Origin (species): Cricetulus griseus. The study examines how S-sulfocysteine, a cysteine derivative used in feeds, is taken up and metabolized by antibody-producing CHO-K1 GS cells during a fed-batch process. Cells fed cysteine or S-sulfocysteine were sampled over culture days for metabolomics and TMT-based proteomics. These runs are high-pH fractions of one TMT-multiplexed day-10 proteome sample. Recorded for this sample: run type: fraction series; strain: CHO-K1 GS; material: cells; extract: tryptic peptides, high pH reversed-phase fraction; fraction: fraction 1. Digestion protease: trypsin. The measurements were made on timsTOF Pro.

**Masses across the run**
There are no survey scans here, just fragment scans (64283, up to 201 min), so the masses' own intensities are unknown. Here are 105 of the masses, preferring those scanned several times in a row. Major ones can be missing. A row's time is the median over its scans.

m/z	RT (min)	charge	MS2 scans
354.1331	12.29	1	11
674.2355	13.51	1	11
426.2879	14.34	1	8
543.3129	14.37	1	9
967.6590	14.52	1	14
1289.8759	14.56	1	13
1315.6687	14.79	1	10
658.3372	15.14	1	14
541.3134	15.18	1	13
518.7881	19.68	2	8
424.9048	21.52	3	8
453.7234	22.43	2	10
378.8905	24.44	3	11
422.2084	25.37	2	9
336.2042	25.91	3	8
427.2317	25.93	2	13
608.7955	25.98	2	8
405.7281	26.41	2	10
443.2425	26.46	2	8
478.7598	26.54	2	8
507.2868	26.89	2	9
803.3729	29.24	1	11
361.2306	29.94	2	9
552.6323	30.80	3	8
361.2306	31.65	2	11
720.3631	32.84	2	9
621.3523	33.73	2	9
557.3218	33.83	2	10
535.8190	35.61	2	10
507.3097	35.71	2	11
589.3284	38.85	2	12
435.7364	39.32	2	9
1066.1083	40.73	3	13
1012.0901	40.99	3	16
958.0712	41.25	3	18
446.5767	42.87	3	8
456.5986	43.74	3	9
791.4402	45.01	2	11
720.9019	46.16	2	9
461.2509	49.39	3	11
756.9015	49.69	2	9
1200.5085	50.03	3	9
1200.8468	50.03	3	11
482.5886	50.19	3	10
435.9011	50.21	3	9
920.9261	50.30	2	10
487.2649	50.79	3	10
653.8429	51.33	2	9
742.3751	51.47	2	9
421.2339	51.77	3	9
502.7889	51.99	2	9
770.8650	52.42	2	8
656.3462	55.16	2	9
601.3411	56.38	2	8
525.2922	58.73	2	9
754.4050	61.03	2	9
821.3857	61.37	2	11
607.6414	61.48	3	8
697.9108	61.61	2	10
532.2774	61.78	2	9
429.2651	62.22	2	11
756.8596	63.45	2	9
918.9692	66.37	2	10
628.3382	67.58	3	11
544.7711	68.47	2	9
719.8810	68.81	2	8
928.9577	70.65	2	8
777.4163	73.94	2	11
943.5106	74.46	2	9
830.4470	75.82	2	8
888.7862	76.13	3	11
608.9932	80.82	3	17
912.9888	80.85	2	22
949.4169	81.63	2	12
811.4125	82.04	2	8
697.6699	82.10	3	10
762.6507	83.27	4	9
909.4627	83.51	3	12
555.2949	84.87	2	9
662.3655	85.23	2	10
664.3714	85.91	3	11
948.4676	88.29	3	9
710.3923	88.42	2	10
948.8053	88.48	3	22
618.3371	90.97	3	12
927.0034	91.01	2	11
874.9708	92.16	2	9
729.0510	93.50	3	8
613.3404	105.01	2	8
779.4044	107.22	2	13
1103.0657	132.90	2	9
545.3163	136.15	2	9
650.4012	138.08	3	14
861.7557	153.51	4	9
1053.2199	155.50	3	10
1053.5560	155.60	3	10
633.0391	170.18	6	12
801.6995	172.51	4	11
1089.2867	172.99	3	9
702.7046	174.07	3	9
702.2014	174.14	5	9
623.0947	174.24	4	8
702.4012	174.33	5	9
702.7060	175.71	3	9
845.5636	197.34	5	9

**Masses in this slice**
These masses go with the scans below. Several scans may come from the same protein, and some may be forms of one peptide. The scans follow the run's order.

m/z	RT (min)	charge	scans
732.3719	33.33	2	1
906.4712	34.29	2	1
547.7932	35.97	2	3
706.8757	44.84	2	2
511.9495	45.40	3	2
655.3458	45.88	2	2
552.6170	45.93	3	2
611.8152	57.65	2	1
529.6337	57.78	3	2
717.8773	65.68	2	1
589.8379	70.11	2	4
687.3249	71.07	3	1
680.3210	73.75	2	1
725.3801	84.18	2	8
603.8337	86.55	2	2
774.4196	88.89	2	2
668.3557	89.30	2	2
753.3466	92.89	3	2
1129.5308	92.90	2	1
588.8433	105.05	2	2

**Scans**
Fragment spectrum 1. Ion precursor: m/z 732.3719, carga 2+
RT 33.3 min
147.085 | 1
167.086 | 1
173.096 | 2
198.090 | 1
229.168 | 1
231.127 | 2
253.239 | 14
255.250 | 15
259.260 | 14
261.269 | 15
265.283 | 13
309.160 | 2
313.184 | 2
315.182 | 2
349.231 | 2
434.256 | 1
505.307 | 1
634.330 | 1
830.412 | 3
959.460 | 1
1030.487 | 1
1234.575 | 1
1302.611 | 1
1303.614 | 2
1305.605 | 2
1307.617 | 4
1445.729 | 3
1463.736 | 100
Assignment: (tmtpro)-EAEAGASAGGPSR (highly likely)
From: Vacuolar protein sorting-associated protein 18 homolog (Vps18, G3ICK2)
Peaks accounted for: 434.26 [b1], 634.33 [b3], 830.41 [y10], 959.46 [y11], 1030.49 [y12], 1463.74 [precursor]

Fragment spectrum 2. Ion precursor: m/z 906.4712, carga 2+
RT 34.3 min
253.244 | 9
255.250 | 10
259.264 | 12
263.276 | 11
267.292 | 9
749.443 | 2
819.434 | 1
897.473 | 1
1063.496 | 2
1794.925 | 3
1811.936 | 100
Assignment: (tmtpro)-RNEDEDSPNK(tmtpro) (about even)
From: Large ribosomal subunit protein eL31 (Rpl31, G3HHK3), if the peptide is right
Peaks accounted for: 749.44 [y4], 819.43 [b4], 897.47 [precursor-H2O 2+], 1063.50 [b6], 1811.94 [precursor]

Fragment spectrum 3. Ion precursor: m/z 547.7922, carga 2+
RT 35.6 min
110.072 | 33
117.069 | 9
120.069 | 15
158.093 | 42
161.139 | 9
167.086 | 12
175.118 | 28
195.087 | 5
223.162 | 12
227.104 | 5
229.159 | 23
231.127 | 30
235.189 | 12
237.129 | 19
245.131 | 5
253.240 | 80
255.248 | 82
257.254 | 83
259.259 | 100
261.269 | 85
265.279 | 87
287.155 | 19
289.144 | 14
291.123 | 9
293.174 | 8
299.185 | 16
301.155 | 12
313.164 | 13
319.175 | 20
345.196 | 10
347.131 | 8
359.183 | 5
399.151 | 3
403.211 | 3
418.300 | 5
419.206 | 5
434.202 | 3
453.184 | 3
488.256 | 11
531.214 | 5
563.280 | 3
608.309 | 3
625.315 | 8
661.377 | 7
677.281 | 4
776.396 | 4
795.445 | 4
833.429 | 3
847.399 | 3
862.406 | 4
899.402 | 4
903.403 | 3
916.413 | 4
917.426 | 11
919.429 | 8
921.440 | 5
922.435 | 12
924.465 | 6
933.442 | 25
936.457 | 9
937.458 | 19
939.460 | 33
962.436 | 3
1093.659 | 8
Assignment: (tmtpro)-LENDGSR (highly likely)
From: Nuclear pore complex protein Nup93 (Nup93, A0A8C2MRW7)
Peaks accounted for: 158.09 [y1-NH3], 175.12 [y1], 319.18 [y3], 418.30 [b1], 434.20 [y4], 531.21 [y5-NH3], 661.38 [b3], 677.28 [y6], 776.40 [b4], 833.43 [b5]

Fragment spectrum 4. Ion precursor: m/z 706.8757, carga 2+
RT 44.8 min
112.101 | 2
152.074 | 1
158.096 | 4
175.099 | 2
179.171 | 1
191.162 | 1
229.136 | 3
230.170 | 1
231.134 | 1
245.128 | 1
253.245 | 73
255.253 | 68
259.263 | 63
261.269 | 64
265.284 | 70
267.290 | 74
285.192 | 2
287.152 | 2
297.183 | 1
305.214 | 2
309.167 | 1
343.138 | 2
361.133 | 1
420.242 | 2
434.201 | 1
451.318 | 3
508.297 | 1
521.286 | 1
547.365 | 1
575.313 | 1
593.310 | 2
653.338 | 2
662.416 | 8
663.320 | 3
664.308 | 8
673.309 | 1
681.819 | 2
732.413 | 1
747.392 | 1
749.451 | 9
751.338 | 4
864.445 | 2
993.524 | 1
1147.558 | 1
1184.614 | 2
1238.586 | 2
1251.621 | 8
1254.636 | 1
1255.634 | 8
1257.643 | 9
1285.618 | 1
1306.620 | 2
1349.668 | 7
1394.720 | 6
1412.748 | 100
Assignment: (tmtpro)-DEDSPNK(tmtpro) (about even)
From: Large ribosomal subunit protein eL31 (Rpl31, G3HHK3), if the peptide is right
Peaks accounted for: 305.21 [tag ion], 420.24 [b1], 451.32 [y1], 521.29 [a2], 662.42 [y3], 664.31 [b3], 732.41 [y4-NH3], 749.45 [y4], 751.34 [b4], 993.52 [y6], 1412.75 [precursor]

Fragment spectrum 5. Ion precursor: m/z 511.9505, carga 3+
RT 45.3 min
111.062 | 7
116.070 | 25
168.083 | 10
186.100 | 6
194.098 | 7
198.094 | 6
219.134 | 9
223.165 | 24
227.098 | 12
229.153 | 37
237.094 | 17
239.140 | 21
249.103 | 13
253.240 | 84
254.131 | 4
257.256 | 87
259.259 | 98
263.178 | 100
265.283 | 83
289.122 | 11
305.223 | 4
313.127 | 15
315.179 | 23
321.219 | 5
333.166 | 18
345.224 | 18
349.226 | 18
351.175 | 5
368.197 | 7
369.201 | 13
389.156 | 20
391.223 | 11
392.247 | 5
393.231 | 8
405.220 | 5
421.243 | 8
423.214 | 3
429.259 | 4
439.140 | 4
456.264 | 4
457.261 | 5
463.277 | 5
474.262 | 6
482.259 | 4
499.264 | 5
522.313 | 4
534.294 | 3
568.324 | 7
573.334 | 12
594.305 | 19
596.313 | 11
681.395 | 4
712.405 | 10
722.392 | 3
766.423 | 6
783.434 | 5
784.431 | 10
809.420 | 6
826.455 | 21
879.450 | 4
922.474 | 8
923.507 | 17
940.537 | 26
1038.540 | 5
Assignment: (tmtpro)-SSDPNRVELGR (highly likely)
From: Vacuolar protein sorting-associated protein 18 homolog (Vps18, G3ICK2)
Peaks accounted for: 345.22 [y3], 392.25 [b1], 474.26 [y4], 573.33 [y5], 594.31 [b3], 712.41 [y6-NH3], 826.46 [y7-NH3], 923.51 [y8-NH3], 940.54 [y8], 1038.54 [y9-NH3]

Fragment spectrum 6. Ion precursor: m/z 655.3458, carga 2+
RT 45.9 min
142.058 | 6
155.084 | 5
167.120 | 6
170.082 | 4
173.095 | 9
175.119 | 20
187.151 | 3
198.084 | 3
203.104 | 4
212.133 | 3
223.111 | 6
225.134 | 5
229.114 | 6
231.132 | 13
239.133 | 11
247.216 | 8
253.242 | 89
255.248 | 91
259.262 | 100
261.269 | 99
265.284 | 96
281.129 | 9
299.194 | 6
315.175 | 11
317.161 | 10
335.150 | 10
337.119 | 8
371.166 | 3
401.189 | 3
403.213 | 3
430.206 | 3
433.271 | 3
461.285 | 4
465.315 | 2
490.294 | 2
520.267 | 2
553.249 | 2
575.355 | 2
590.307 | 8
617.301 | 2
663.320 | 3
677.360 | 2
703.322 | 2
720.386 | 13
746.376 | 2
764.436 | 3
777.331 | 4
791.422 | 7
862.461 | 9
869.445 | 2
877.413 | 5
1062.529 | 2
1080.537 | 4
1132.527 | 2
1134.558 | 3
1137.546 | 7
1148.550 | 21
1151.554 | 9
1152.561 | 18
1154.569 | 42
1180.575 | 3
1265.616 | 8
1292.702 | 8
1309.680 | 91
Assignment: (tmtpro)-QGTEAAIC(cam)R (highly likely)
From: Myotubularin related protein 6 (Mtmr6, A0A8C2M3Z5)
Peaks accounted for: 175.12 [y1], 335.15 [y2], 430.21 [y8-H2O 2+], 433.27 [b1], 490.29 [b2], 590.31 [y5], 720.39 [b4], 791.42 [b5], 862.46 [b6], 877.41 [y8], 1309.68 [precursor]

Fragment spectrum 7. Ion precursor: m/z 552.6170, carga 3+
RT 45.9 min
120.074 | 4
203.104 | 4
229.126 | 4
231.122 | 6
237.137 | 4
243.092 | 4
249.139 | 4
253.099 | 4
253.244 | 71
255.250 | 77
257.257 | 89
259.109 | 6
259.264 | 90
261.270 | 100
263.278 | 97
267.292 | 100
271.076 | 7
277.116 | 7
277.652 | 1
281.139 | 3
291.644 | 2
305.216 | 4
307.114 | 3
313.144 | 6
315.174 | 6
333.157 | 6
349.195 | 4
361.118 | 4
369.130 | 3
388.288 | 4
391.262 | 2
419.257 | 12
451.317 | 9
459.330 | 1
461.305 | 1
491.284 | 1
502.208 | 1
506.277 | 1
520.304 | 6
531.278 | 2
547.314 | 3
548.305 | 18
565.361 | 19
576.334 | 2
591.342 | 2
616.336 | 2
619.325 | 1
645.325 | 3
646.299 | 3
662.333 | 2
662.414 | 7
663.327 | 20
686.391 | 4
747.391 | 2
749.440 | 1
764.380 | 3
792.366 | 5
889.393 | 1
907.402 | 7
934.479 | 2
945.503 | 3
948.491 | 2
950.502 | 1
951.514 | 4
Assignment: (tmtpro)-NEDEDSPNK(tmtpro) (highly likely)
From: Large ribosomal subunit protein eL31 (Rpl31, G3HHK3)
Peaks accounted for: 305.22 [tag ion], 391.26 [a1], 419.26 [b1], 451.32 [y1], 520.30 [a2], 531.28 [b2-NH3], 548.31 [b2], 565.36 [y2], 645.33 [b3-H2O], 646.30 [b3-NH3], 662.41 [y3], 663.33 [b3], 749.44 [y4], 792.37 [b4], 889.39 [b5-H2O], 907.40 [b5]

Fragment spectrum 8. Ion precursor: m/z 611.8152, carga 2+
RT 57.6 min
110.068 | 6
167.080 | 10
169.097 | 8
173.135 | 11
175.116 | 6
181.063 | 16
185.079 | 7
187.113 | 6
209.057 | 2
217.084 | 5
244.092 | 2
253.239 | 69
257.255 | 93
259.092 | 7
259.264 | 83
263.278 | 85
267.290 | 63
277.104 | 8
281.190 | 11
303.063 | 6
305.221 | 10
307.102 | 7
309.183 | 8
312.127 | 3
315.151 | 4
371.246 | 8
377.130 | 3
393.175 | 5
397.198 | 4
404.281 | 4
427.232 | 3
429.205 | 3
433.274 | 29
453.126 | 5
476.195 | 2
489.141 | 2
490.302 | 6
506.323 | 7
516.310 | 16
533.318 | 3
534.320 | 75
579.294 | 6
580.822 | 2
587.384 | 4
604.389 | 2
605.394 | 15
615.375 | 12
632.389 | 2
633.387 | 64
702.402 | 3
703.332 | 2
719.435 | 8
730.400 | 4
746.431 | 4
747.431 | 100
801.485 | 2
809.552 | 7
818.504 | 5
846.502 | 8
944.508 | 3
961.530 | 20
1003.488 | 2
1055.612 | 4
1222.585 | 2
Assignment: (tmtpro)-QTVNVDEN (almost certain)
From: Large ribosomal subunit protein eL31 (Rpl31, G3HHK3)
Peaks accounted for: 244.09 [y2-H2O], 377.13 [y3], 433.27 [b1], 476.20 [y4], 506.32 [a2], 516.31 [b2-H2O], 534.32 [b2], 605.39 [a3], 615.38 [b3-H2O], 633.39 [b3], 719.44 [a4], 730.40 [b4-NH3], 747.43 [b4], 818.50 [a5], 846.50 [b5], 944.51 [b6-NH3], 961.53 [b6]

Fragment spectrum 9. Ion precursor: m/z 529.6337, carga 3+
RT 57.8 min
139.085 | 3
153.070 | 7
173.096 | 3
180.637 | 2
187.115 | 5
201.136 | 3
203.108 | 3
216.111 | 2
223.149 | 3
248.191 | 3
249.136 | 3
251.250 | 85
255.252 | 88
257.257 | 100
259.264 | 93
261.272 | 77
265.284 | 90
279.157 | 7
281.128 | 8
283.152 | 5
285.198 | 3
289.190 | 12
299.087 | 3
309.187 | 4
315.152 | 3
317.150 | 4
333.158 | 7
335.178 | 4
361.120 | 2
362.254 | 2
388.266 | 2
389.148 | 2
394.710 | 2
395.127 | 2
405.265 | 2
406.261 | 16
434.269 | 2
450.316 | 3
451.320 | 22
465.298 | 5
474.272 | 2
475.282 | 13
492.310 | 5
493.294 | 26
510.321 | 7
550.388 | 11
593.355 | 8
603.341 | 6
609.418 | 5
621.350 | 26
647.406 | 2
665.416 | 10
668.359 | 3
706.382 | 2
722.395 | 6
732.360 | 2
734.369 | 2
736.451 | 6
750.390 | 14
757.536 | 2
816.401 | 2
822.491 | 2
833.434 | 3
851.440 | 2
Assignment: (tmtpro)-TSQETADVK(tmtpro) (almost certain)
From: Nuclear pore complex protein Nup93 (Nup93, A0A8C2MRW7)
Peaks accounted for: 406.26 [b1], 451.32 [y1], 465.30 [a2], 475.28 [b2-H2O], 493.29 [b2], 550.39 [y2], 593.36 [a3], 603.34 [b3-H2O], 621.35 [b3], 647.41 [y3-H2O], 665.42 [y3], 722.40 [a4], 736.45 [y4], 750.39 [b4], 833.43 [b5-H2O], 851.44 [b5]

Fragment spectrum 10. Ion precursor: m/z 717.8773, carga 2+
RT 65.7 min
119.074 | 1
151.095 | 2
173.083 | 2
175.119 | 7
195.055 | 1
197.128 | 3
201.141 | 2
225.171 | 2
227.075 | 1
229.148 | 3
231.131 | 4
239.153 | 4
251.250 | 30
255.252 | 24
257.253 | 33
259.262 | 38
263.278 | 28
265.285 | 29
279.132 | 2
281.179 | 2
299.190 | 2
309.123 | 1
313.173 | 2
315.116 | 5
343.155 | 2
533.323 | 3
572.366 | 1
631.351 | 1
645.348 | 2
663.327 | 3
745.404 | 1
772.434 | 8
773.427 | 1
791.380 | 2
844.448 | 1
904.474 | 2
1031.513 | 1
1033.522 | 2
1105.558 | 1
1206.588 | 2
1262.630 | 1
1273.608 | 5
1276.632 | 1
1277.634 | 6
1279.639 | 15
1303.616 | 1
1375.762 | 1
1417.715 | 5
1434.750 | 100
Assignment: (tmtpro)-ENDQIENLR (more likely than not)
From: Methionine--tRNA ligase, cytoplasmic (Mars1, G3HW44), if the peptide is right
Peaks accounted for: 175.12 [y1], 663.33 [b3], 772.43 [y6], 791.38 [b4], 904.47 [b5], 1033.52 [b6], 1434.75 [precursor]

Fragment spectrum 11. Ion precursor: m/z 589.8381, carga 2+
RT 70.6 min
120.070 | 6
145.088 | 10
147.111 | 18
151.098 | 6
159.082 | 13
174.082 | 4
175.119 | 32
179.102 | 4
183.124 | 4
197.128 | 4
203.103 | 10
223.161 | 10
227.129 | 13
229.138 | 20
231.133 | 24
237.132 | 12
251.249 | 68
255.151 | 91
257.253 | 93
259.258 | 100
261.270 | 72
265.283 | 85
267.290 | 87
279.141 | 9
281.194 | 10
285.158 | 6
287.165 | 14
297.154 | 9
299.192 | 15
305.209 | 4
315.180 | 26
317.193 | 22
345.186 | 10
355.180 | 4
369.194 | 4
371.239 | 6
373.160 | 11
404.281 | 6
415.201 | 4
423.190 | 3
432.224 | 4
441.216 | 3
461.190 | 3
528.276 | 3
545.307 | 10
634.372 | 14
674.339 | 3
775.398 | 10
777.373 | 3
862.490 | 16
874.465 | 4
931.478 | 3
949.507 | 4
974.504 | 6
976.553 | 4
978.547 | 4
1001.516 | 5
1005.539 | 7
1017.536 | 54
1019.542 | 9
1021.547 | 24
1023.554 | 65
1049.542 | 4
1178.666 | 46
Assignment: (tmtpro)-VTELDAAR (highly likely)
From: Vacuolar protein sorting-associated protein 45 (Vps45, G3H2U9)
Peaks accounted for: 175.12 [y1], 317.19 [y3], 404.28 [b1], 415.20 [y4-NH3], 432.22 [y4], 528.28 [y5-NH3], 545.31 [y5], 634.37 [b3], 674.34 [y6], 775.40 [y7], 862.49 [b5], 1178.67 [precursor]

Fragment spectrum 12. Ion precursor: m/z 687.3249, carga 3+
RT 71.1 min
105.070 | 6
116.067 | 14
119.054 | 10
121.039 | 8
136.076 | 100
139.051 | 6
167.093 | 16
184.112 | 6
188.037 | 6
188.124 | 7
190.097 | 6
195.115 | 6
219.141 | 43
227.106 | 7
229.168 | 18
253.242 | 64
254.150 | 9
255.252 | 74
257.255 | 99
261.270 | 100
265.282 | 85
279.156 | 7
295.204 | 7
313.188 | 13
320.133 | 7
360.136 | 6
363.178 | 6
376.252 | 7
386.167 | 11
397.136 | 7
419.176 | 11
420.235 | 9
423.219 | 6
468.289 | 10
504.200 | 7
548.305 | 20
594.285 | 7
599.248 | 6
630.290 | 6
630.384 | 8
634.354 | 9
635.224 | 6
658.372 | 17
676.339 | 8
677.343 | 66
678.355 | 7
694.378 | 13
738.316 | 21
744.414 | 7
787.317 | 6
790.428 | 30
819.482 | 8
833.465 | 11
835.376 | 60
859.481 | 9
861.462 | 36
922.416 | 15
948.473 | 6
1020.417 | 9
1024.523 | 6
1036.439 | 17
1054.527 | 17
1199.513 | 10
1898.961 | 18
Assignment: (tmtpro)-AGDELAYNSPSAC(cam)ASSR (almost certain)
From: CDK2-associated and cullin domain-containing protein 1 (Cacul1, A0A8C2LTS2)
Peaks accounted for: 136.08 [immonium Y], 376.25 [b1], 386.17 [int(NSPS)], 548.31 [b3], 677.34 [b4], 738.32 [y7], 790.43 [b5], 833.47 [a6], 835.38 [y8], 861.46 [b6], 922.42 [y9], 1024.52 [b7], 1036.44 [y10], 1199.51 [y11]

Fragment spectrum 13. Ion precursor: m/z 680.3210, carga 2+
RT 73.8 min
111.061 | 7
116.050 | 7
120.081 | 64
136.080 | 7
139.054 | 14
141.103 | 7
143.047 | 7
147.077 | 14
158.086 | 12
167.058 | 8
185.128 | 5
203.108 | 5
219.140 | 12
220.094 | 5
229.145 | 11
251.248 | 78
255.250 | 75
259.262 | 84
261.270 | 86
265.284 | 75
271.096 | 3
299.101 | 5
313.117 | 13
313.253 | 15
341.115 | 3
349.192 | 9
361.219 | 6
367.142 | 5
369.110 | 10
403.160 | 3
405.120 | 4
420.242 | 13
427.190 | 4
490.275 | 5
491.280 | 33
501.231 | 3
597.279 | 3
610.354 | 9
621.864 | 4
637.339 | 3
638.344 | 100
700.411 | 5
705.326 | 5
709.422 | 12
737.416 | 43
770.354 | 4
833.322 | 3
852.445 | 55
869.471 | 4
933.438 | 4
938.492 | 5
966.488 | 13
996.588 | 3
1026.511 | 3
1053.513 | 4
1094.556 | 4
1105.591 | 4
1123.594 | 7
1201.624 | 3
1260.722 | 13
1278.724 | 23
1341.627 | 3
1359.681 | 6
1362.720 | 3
Assignment: (tmtpro)-DAFVDNSSSN (almost certain)
From: Ataxin-2 isoform X3 (Atxn2, A0A9J7FYN4)
Peaks accounted for: 120.08 [immonium F], 220.09 [y2], 420.24 [b1], 491.28 [b2], 610.35 [a3], 638.34 [b3], 709.42 [a4], 737.42 [b4], 852.45 [b5], 938.49 [a6], 966.49 [b6], 1053.51 [b7]

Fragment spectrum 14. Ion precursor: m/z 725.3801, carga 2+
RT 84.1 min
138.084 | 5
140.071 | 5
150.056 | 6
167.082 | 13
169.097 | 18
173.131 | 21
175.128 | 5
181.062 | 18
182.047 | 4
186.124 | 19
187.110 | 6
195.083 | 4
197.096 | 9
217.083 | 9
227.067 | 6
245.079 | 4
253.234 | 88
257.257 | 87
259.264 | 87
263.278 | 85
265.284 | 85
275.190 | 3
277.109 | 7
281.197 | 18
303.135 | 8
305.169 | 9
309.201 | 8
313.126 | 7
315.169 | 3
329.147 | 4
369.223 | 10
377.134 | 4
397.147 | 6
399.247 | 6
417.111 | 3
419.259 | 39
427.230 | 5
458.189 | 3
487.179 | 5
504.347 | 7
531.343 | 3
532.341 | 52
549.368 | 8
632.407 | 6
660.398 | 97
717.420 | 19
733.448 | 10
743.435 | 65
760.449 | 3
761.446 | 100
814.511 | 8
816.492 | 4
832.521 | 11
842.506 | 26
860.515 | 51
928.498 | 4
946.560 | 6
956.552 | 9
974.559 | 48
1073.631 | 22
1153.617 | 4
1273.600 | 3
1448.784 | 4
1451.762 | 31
Against scan 8, the neutral mass is about 227.13 Da heavier. Shared peaks include scan 8's y3. Moved by the same mass: that scan's b1 to 660.40 (b3 here), b2 to 761.45 (b4 here), b3 to 860.52 (b5 here), b4 to 974.56 (b6 here), b5 to 1073.63 (b7 here).
Assignment: (tmtpro)-NLQTVNVDEN (almost certain)
From: Large ribosomal subunit protein eL31 (Rpl31, G3HHK3)
Peaks accounted for: 245.08 [y2-NH3], 315.17 [int(TVN)], 329.15 [int(NVD)], 377.13 [y3], 419.26 [b1], 458.19 [y4-H2O], 504.35 [a2], 532.34 [b2], 632.41 [a3], 660.40 [b3], 733.45 [a4], 743.44 [b4-H2O], 761.45 [b4], 832.52 [a5], 842.51 [b5-H2O], 860.52 [b5], 946.56 [a6], 956.55 [b6-H2O], 974.56 [b6], 1073.63 [b7]

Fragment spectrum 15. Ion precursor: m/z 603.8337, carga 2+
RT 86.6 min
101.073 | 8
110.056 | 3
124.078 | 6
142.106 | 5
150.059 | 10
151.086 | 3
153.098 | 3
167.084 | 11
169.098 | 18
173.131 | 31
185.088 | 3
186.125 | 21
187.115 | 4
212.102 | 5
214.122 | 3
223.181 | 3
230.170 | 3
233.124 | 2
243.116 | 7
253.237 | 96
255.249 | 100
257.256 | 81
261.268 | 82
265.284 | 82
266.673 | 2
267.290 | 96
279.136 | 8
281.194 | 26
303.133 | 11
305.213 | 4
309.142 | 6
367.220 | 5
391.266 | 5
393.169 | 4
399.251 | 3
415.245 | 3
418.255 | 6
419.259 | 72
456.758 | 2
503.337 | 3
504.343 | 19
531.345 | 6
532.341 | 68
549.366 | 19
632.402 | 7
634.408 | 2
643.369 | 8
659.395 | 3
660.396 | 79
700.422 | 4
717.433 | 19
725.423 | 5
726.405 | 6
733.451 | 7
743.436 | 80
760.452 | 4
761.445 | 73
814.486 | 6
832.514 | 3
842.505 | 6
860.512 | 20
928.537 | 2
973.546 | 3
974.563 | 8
Against scan 14, this peptide measures about 243.09 Da lighter. Recurring here: that scan's b1, b2, b3, b4, b5 and b6.
Assignment: (tmtpro)-NLQTVNVD (almost certain)
From: Large ribosomal subunit protein eL31 (Rpl31, G3HHK3)
Peaks accounted for: 305.21 [tag ion], 391.27 [a1], 419.26 [b1], 504.34 [a2], 532.34 [b2], 632.40 [a3], 643.37 [b3-NH3], 660.40 [b3], 733.45 [a4], 743.44 [b4-H2O], 761.45 [b4], 832.51 [a5], 842.51 [b5-H2O], 860.51 [b5], 974.56 [b6]

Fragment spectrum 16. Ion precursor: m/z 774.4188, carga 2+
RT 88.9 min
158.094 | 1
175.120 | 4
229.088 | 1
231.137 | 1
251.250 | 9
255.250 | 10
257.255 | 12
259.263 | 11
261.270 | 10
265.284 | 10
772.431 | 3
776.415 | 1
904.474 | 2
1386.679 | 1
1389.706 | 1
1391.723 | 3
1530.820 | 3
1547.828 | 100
Assignment: (tmtpro)-LENDQIENLR (highly likely)
From: Methionine--tRNA ligase, cytoplasmic (Mars1, G3HW44)
Peaks accounted for: 158.09 [y1-NH3], 175.12 [y1], 772.43 [y6], 776.42 [b4], 904.47 [b5], 1547.83 [precursor]

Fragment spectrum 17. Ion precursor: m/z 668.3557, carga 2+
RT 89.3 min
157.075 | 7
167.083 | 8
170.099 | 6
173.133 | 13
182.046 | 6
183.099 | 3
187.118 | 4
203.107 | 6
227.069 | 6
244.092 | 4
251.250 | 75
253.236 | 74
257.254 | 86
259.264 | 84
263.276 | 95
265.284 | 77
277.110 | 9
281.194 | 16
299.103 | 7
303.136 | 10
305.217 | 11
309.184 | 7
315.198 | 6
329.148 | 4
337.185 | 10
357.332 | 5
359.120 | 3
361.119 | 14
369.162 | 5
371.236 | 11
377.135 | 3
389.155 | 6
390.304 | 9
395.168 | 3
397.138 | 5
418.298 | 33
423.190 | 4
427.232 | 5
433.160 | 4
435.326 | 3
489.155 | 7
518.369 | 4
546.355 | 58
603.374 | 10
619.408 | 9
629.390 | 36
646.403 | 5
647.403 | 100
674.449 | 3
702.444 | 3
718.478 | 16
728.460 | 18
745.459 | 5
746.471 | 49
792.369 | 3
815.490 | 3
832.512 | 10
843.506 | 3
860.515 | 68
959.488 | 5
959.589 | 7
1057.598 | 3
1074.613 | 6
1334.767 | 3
Relative to scan 8, the neutral mass is about 113.08 Da heavier. The peaks in common include that scan's y3. Moved by the same mass: that scan's b1 to 546.36 (b2 here), b2 to 647.40 (b3 here), b3 to 746.47 (b4 here), b4 to 860.52 (b5 here), b5 to 959.59 (b6 here).
Assignment: (tmtpro)-LQTVNVDEN (almost certain)
From: Large ribosomal subunit protein eL31 (Rpl31, G3HHK3)
Peaks accounted for: 244.09 [y2-H2O], 329.15 [int(NVD)], 359.12 [y3-H2O], 377.14 [y3], 390.30 [a1], 418.30 [b1], 518.37 [a2], 546.36 [b2], 619.41 [a3], 629.39 [b3-H2O], 647.40 [b3], 718.48 [a4], 728.46 [b4-H2O], 746.47 [b4], 860.52 [b5], 959.59 [b6], 1057.60 [b7-NH3], 1074.61 [b7]

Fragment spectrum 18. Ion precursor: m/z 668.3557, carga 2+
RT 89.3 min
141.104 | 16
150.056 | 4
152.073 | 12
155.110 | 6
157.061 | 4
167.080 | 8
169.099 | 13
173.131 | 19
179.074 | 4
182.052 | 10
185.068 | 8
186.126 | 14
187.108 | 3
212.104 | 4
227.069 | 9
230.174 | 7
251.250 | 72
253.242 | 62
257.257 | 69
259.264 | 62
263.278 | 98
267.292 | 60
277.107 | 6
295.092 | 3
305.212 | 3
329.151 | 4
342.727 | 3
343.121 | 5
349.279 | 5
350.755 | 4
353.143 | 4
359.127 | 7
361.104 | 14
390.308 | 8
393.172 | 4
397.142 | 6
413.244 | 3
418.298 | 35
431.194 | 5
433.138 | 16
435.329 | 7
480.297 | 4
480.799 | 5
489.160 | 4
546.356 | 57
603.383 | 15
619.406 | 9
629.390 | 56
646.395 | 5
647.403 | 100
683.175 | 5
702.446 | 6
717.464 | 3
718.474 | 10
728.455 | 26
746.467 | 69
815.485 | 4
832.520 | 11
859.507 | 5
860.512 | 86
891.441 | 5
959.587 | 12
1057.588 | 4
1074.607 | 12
The same precursor as scan 17 and at about the same time. Recurring here: that scan's b1, b2, b3, b4, b5, b6 and b7.
Assignment: (tmtpro)-LQTVNVDEN (almost certain)
From: Large ribosomal subunit protein eL31 (Rpl31, G3HHK3)
Peaks accounted for: 305.21 [tag ion], 418.30 [b1], 546.36 [b2], 619.41 [a3], 629.39 [b3-H2O], 647.40 [b3], 718.47 [a4], 728.46 [b4-H2O], 746.47 [b4], 832.52 [a5], 860.51 [b5], 959.59 [b6], 1057.59 [b7-NH3], 1074.61 [b7]

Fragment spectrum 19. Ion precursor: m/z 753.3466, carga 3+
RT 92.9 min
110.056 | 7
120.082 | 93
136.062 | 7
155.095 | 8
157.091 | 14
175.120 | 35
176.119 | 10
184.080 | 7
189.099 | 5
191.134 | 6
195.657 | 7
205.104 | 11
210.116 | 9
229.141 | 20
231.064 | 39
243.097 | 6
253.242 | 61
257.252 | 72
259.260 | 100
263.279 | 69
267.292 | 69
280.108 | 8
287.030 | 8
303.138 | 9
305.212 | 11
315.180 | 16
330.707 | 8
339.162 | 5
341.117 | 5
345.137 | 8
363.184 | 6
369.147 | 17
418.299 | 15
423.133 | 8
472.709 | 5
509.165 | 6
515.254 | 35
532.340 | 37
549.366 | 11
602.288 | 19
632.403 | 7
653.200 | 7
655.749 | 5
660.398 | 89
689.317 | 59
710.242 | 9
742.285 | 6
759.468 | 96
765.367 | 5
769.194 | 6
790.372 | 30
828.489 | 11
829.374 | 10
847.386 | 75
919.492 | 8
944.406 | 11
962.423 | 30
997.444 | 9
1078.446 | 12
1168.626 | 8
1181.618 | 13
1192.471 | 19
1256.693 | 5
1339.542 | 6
Assignment: (tmtpro)-LNQVC(cam)FDDDGTSSPQDR (almost certain)
From: Nuclear pore complex protein Nup93 (Nup93, A0A8C2MRW7)
Peaks accounted for: 120.08 [immonium F], 175.12 [y1], 305.21 [tag ion], 418.30 [b1], 423.13 [int(C(cam)FD)], 472.71 [y9-H2O 2+], 515.25 [y4], 532.34 [b2], 602.29 [y5], 632.40 [a3], 660.40 [b3], 689.32 [y6], 759.47 [b4], 790.37 [y7], 829.37 [y8-H2O], 847.39 [y8], 919.49 [b5], 944.41 [y9-H2O], 962.42 [y9], 1181.62 [b7], 1192.47 [y11], 1339.54 [y12]

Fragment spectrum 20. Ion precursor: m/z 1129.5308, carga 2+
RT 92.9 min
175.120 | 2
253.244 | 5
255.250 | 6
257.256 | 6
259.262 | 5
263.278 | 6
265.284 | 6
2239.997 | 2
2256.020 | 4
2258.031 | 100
Assignment: (tmtpro)-LNQVC(cam)FDDDGTSSPQDR (about even)
From: Nuclear pore complex protein Nup93 (Nup93, A0A8C2MRW7), if the peptide is right
Peaks accounted for: 175.12 [y1], 2258.03 [precursor]

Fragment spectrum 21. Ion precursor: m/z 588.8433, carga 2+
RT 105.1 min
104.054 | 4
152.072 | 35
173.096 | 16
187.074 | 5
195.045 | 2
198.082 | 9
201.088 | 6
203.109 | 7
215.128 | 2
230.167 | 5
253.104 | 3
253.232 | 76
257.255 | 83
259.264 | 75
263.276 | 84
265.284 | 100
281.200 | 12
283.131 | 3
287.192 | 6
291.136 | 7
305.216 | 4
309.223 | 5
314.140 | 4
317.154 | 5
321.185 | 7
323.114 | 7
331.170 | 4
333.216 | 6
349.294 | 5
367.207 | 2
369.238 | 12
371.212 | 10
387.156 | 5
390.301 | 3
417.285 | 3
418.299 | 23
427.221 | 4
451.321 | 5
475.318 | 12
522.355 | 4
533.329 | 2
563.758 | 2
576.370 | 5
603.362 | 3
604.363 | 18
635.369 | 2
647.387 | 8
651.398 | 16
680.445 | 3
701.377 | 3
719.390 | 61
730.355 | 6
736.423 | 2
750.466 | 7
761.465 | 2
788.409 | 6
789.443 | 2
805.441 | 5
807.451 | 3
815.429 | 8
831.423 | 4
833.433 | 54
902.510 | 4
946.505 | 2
Assignment: (ac)-AAELVEAK(tmtpro) (highly likely)
From: E3 SUMO-protein ligase PIAS4 (Pias4, A0A8C2MJW7)
Peaks accounted for: 305.22 [tag ion], 314.14 [b3], 427.22 [b4], 451.32 [y1], 522.36 [y2], 651.40 [y3], 750.47 [y4]

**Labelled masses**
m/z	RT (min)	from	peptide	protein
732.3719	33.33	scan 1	(tmtpro)-EAEAGASAGGPSR	Vps18
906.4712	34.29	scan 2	(tmtpro)-RNEDEDSPNK(tmtpro) (uncertain)	Rpl31, if the peptide is right
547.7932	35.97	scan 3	(tmtpro)-LENDGSR	Nup93
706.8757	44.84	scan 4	(tmtpro)-DEDSPNK(tmtpro) (only a guess)	Rpl31, if the peptide is right
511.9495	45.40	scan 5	(tmtpro)-SSDPNRVELGR	Vps18
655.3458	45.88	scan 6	(tmtpro)-QGTEAAIC(cam)R	Mtmr6
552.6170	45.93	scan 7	(tmtpro)-NEDEDSPNK(tmtpro)	Rpl31
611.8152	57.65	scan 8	(tmtpro)-QTVNVDEN	Rpl31
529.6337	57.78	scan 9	(tmtpro)-TSQETADVK(tmtpro)	Nup93
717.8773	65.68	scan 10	(tmtpro)-ENDQIENLR (uncertain)	Mars1, if the peptide is right
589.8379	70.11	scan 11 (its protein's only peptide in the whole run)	(tmtpro)-VTELDAAR	Vps45 (rests on one peptide)
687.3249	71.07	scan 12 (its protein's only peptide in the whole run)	(tmtpro)-AGDELAYNSPSAC(cam)ASSR	Cacul1 (rests on one peptide)
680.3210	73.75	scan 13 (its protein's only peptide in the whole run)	(tmtpro)-DAFVDNSSSN	Atxn2 (rests on one peptide)
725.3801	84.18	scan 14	(tmtpro)-NLQTVNVDEN	Rpl31
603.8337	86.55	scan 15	(tmtpro)-NLQTVNVD	Rpl31
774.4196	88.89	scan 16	(tmtpro)-LENDQIENLR	Mars1
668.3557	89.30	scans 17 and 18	(tmtpro)-LQTVNVDEN	Rpl31
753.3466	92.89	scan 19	(tmtpro)-LNQVC(cam)FDDDGTSSPQDR	Nup93
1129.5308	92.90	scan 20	(tmtpro)-LNQVC(cam)FDDDGTSSPQDR (uncertain)	Nup93, if the peptide is right
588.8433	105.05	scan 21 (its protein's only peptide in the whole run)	(ac)-AAELVEAK(tmtpro)	Pias4 (rests on one peptide)

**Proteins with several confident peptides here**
- Scans 1 and 5: 2 peptides of Vacuolar protein sorting-associated protein 18 homolog (Vps18, G3ICK2). These scans cover residues 84-94 and 917-929 of its 973 residues.
- Scans 3, 9 and 19: 3 peptides of Nuclear pore complex protein Nup93 (Nup93, A0A8C2MRW7). These scans cover residues 51-59, 418-434 and 587-593 of its 819 residues. Scan 20 may belong here too.
- Scans 7, 8, 14, 15, 17 and 18: 5 peptides of Large ribosomal subunit protein eL31 (Rpl31, G3HHK3). These scans cover residues 93-101 and 116-125 of its 125 residues. Scans 2 and 4 may belong here too.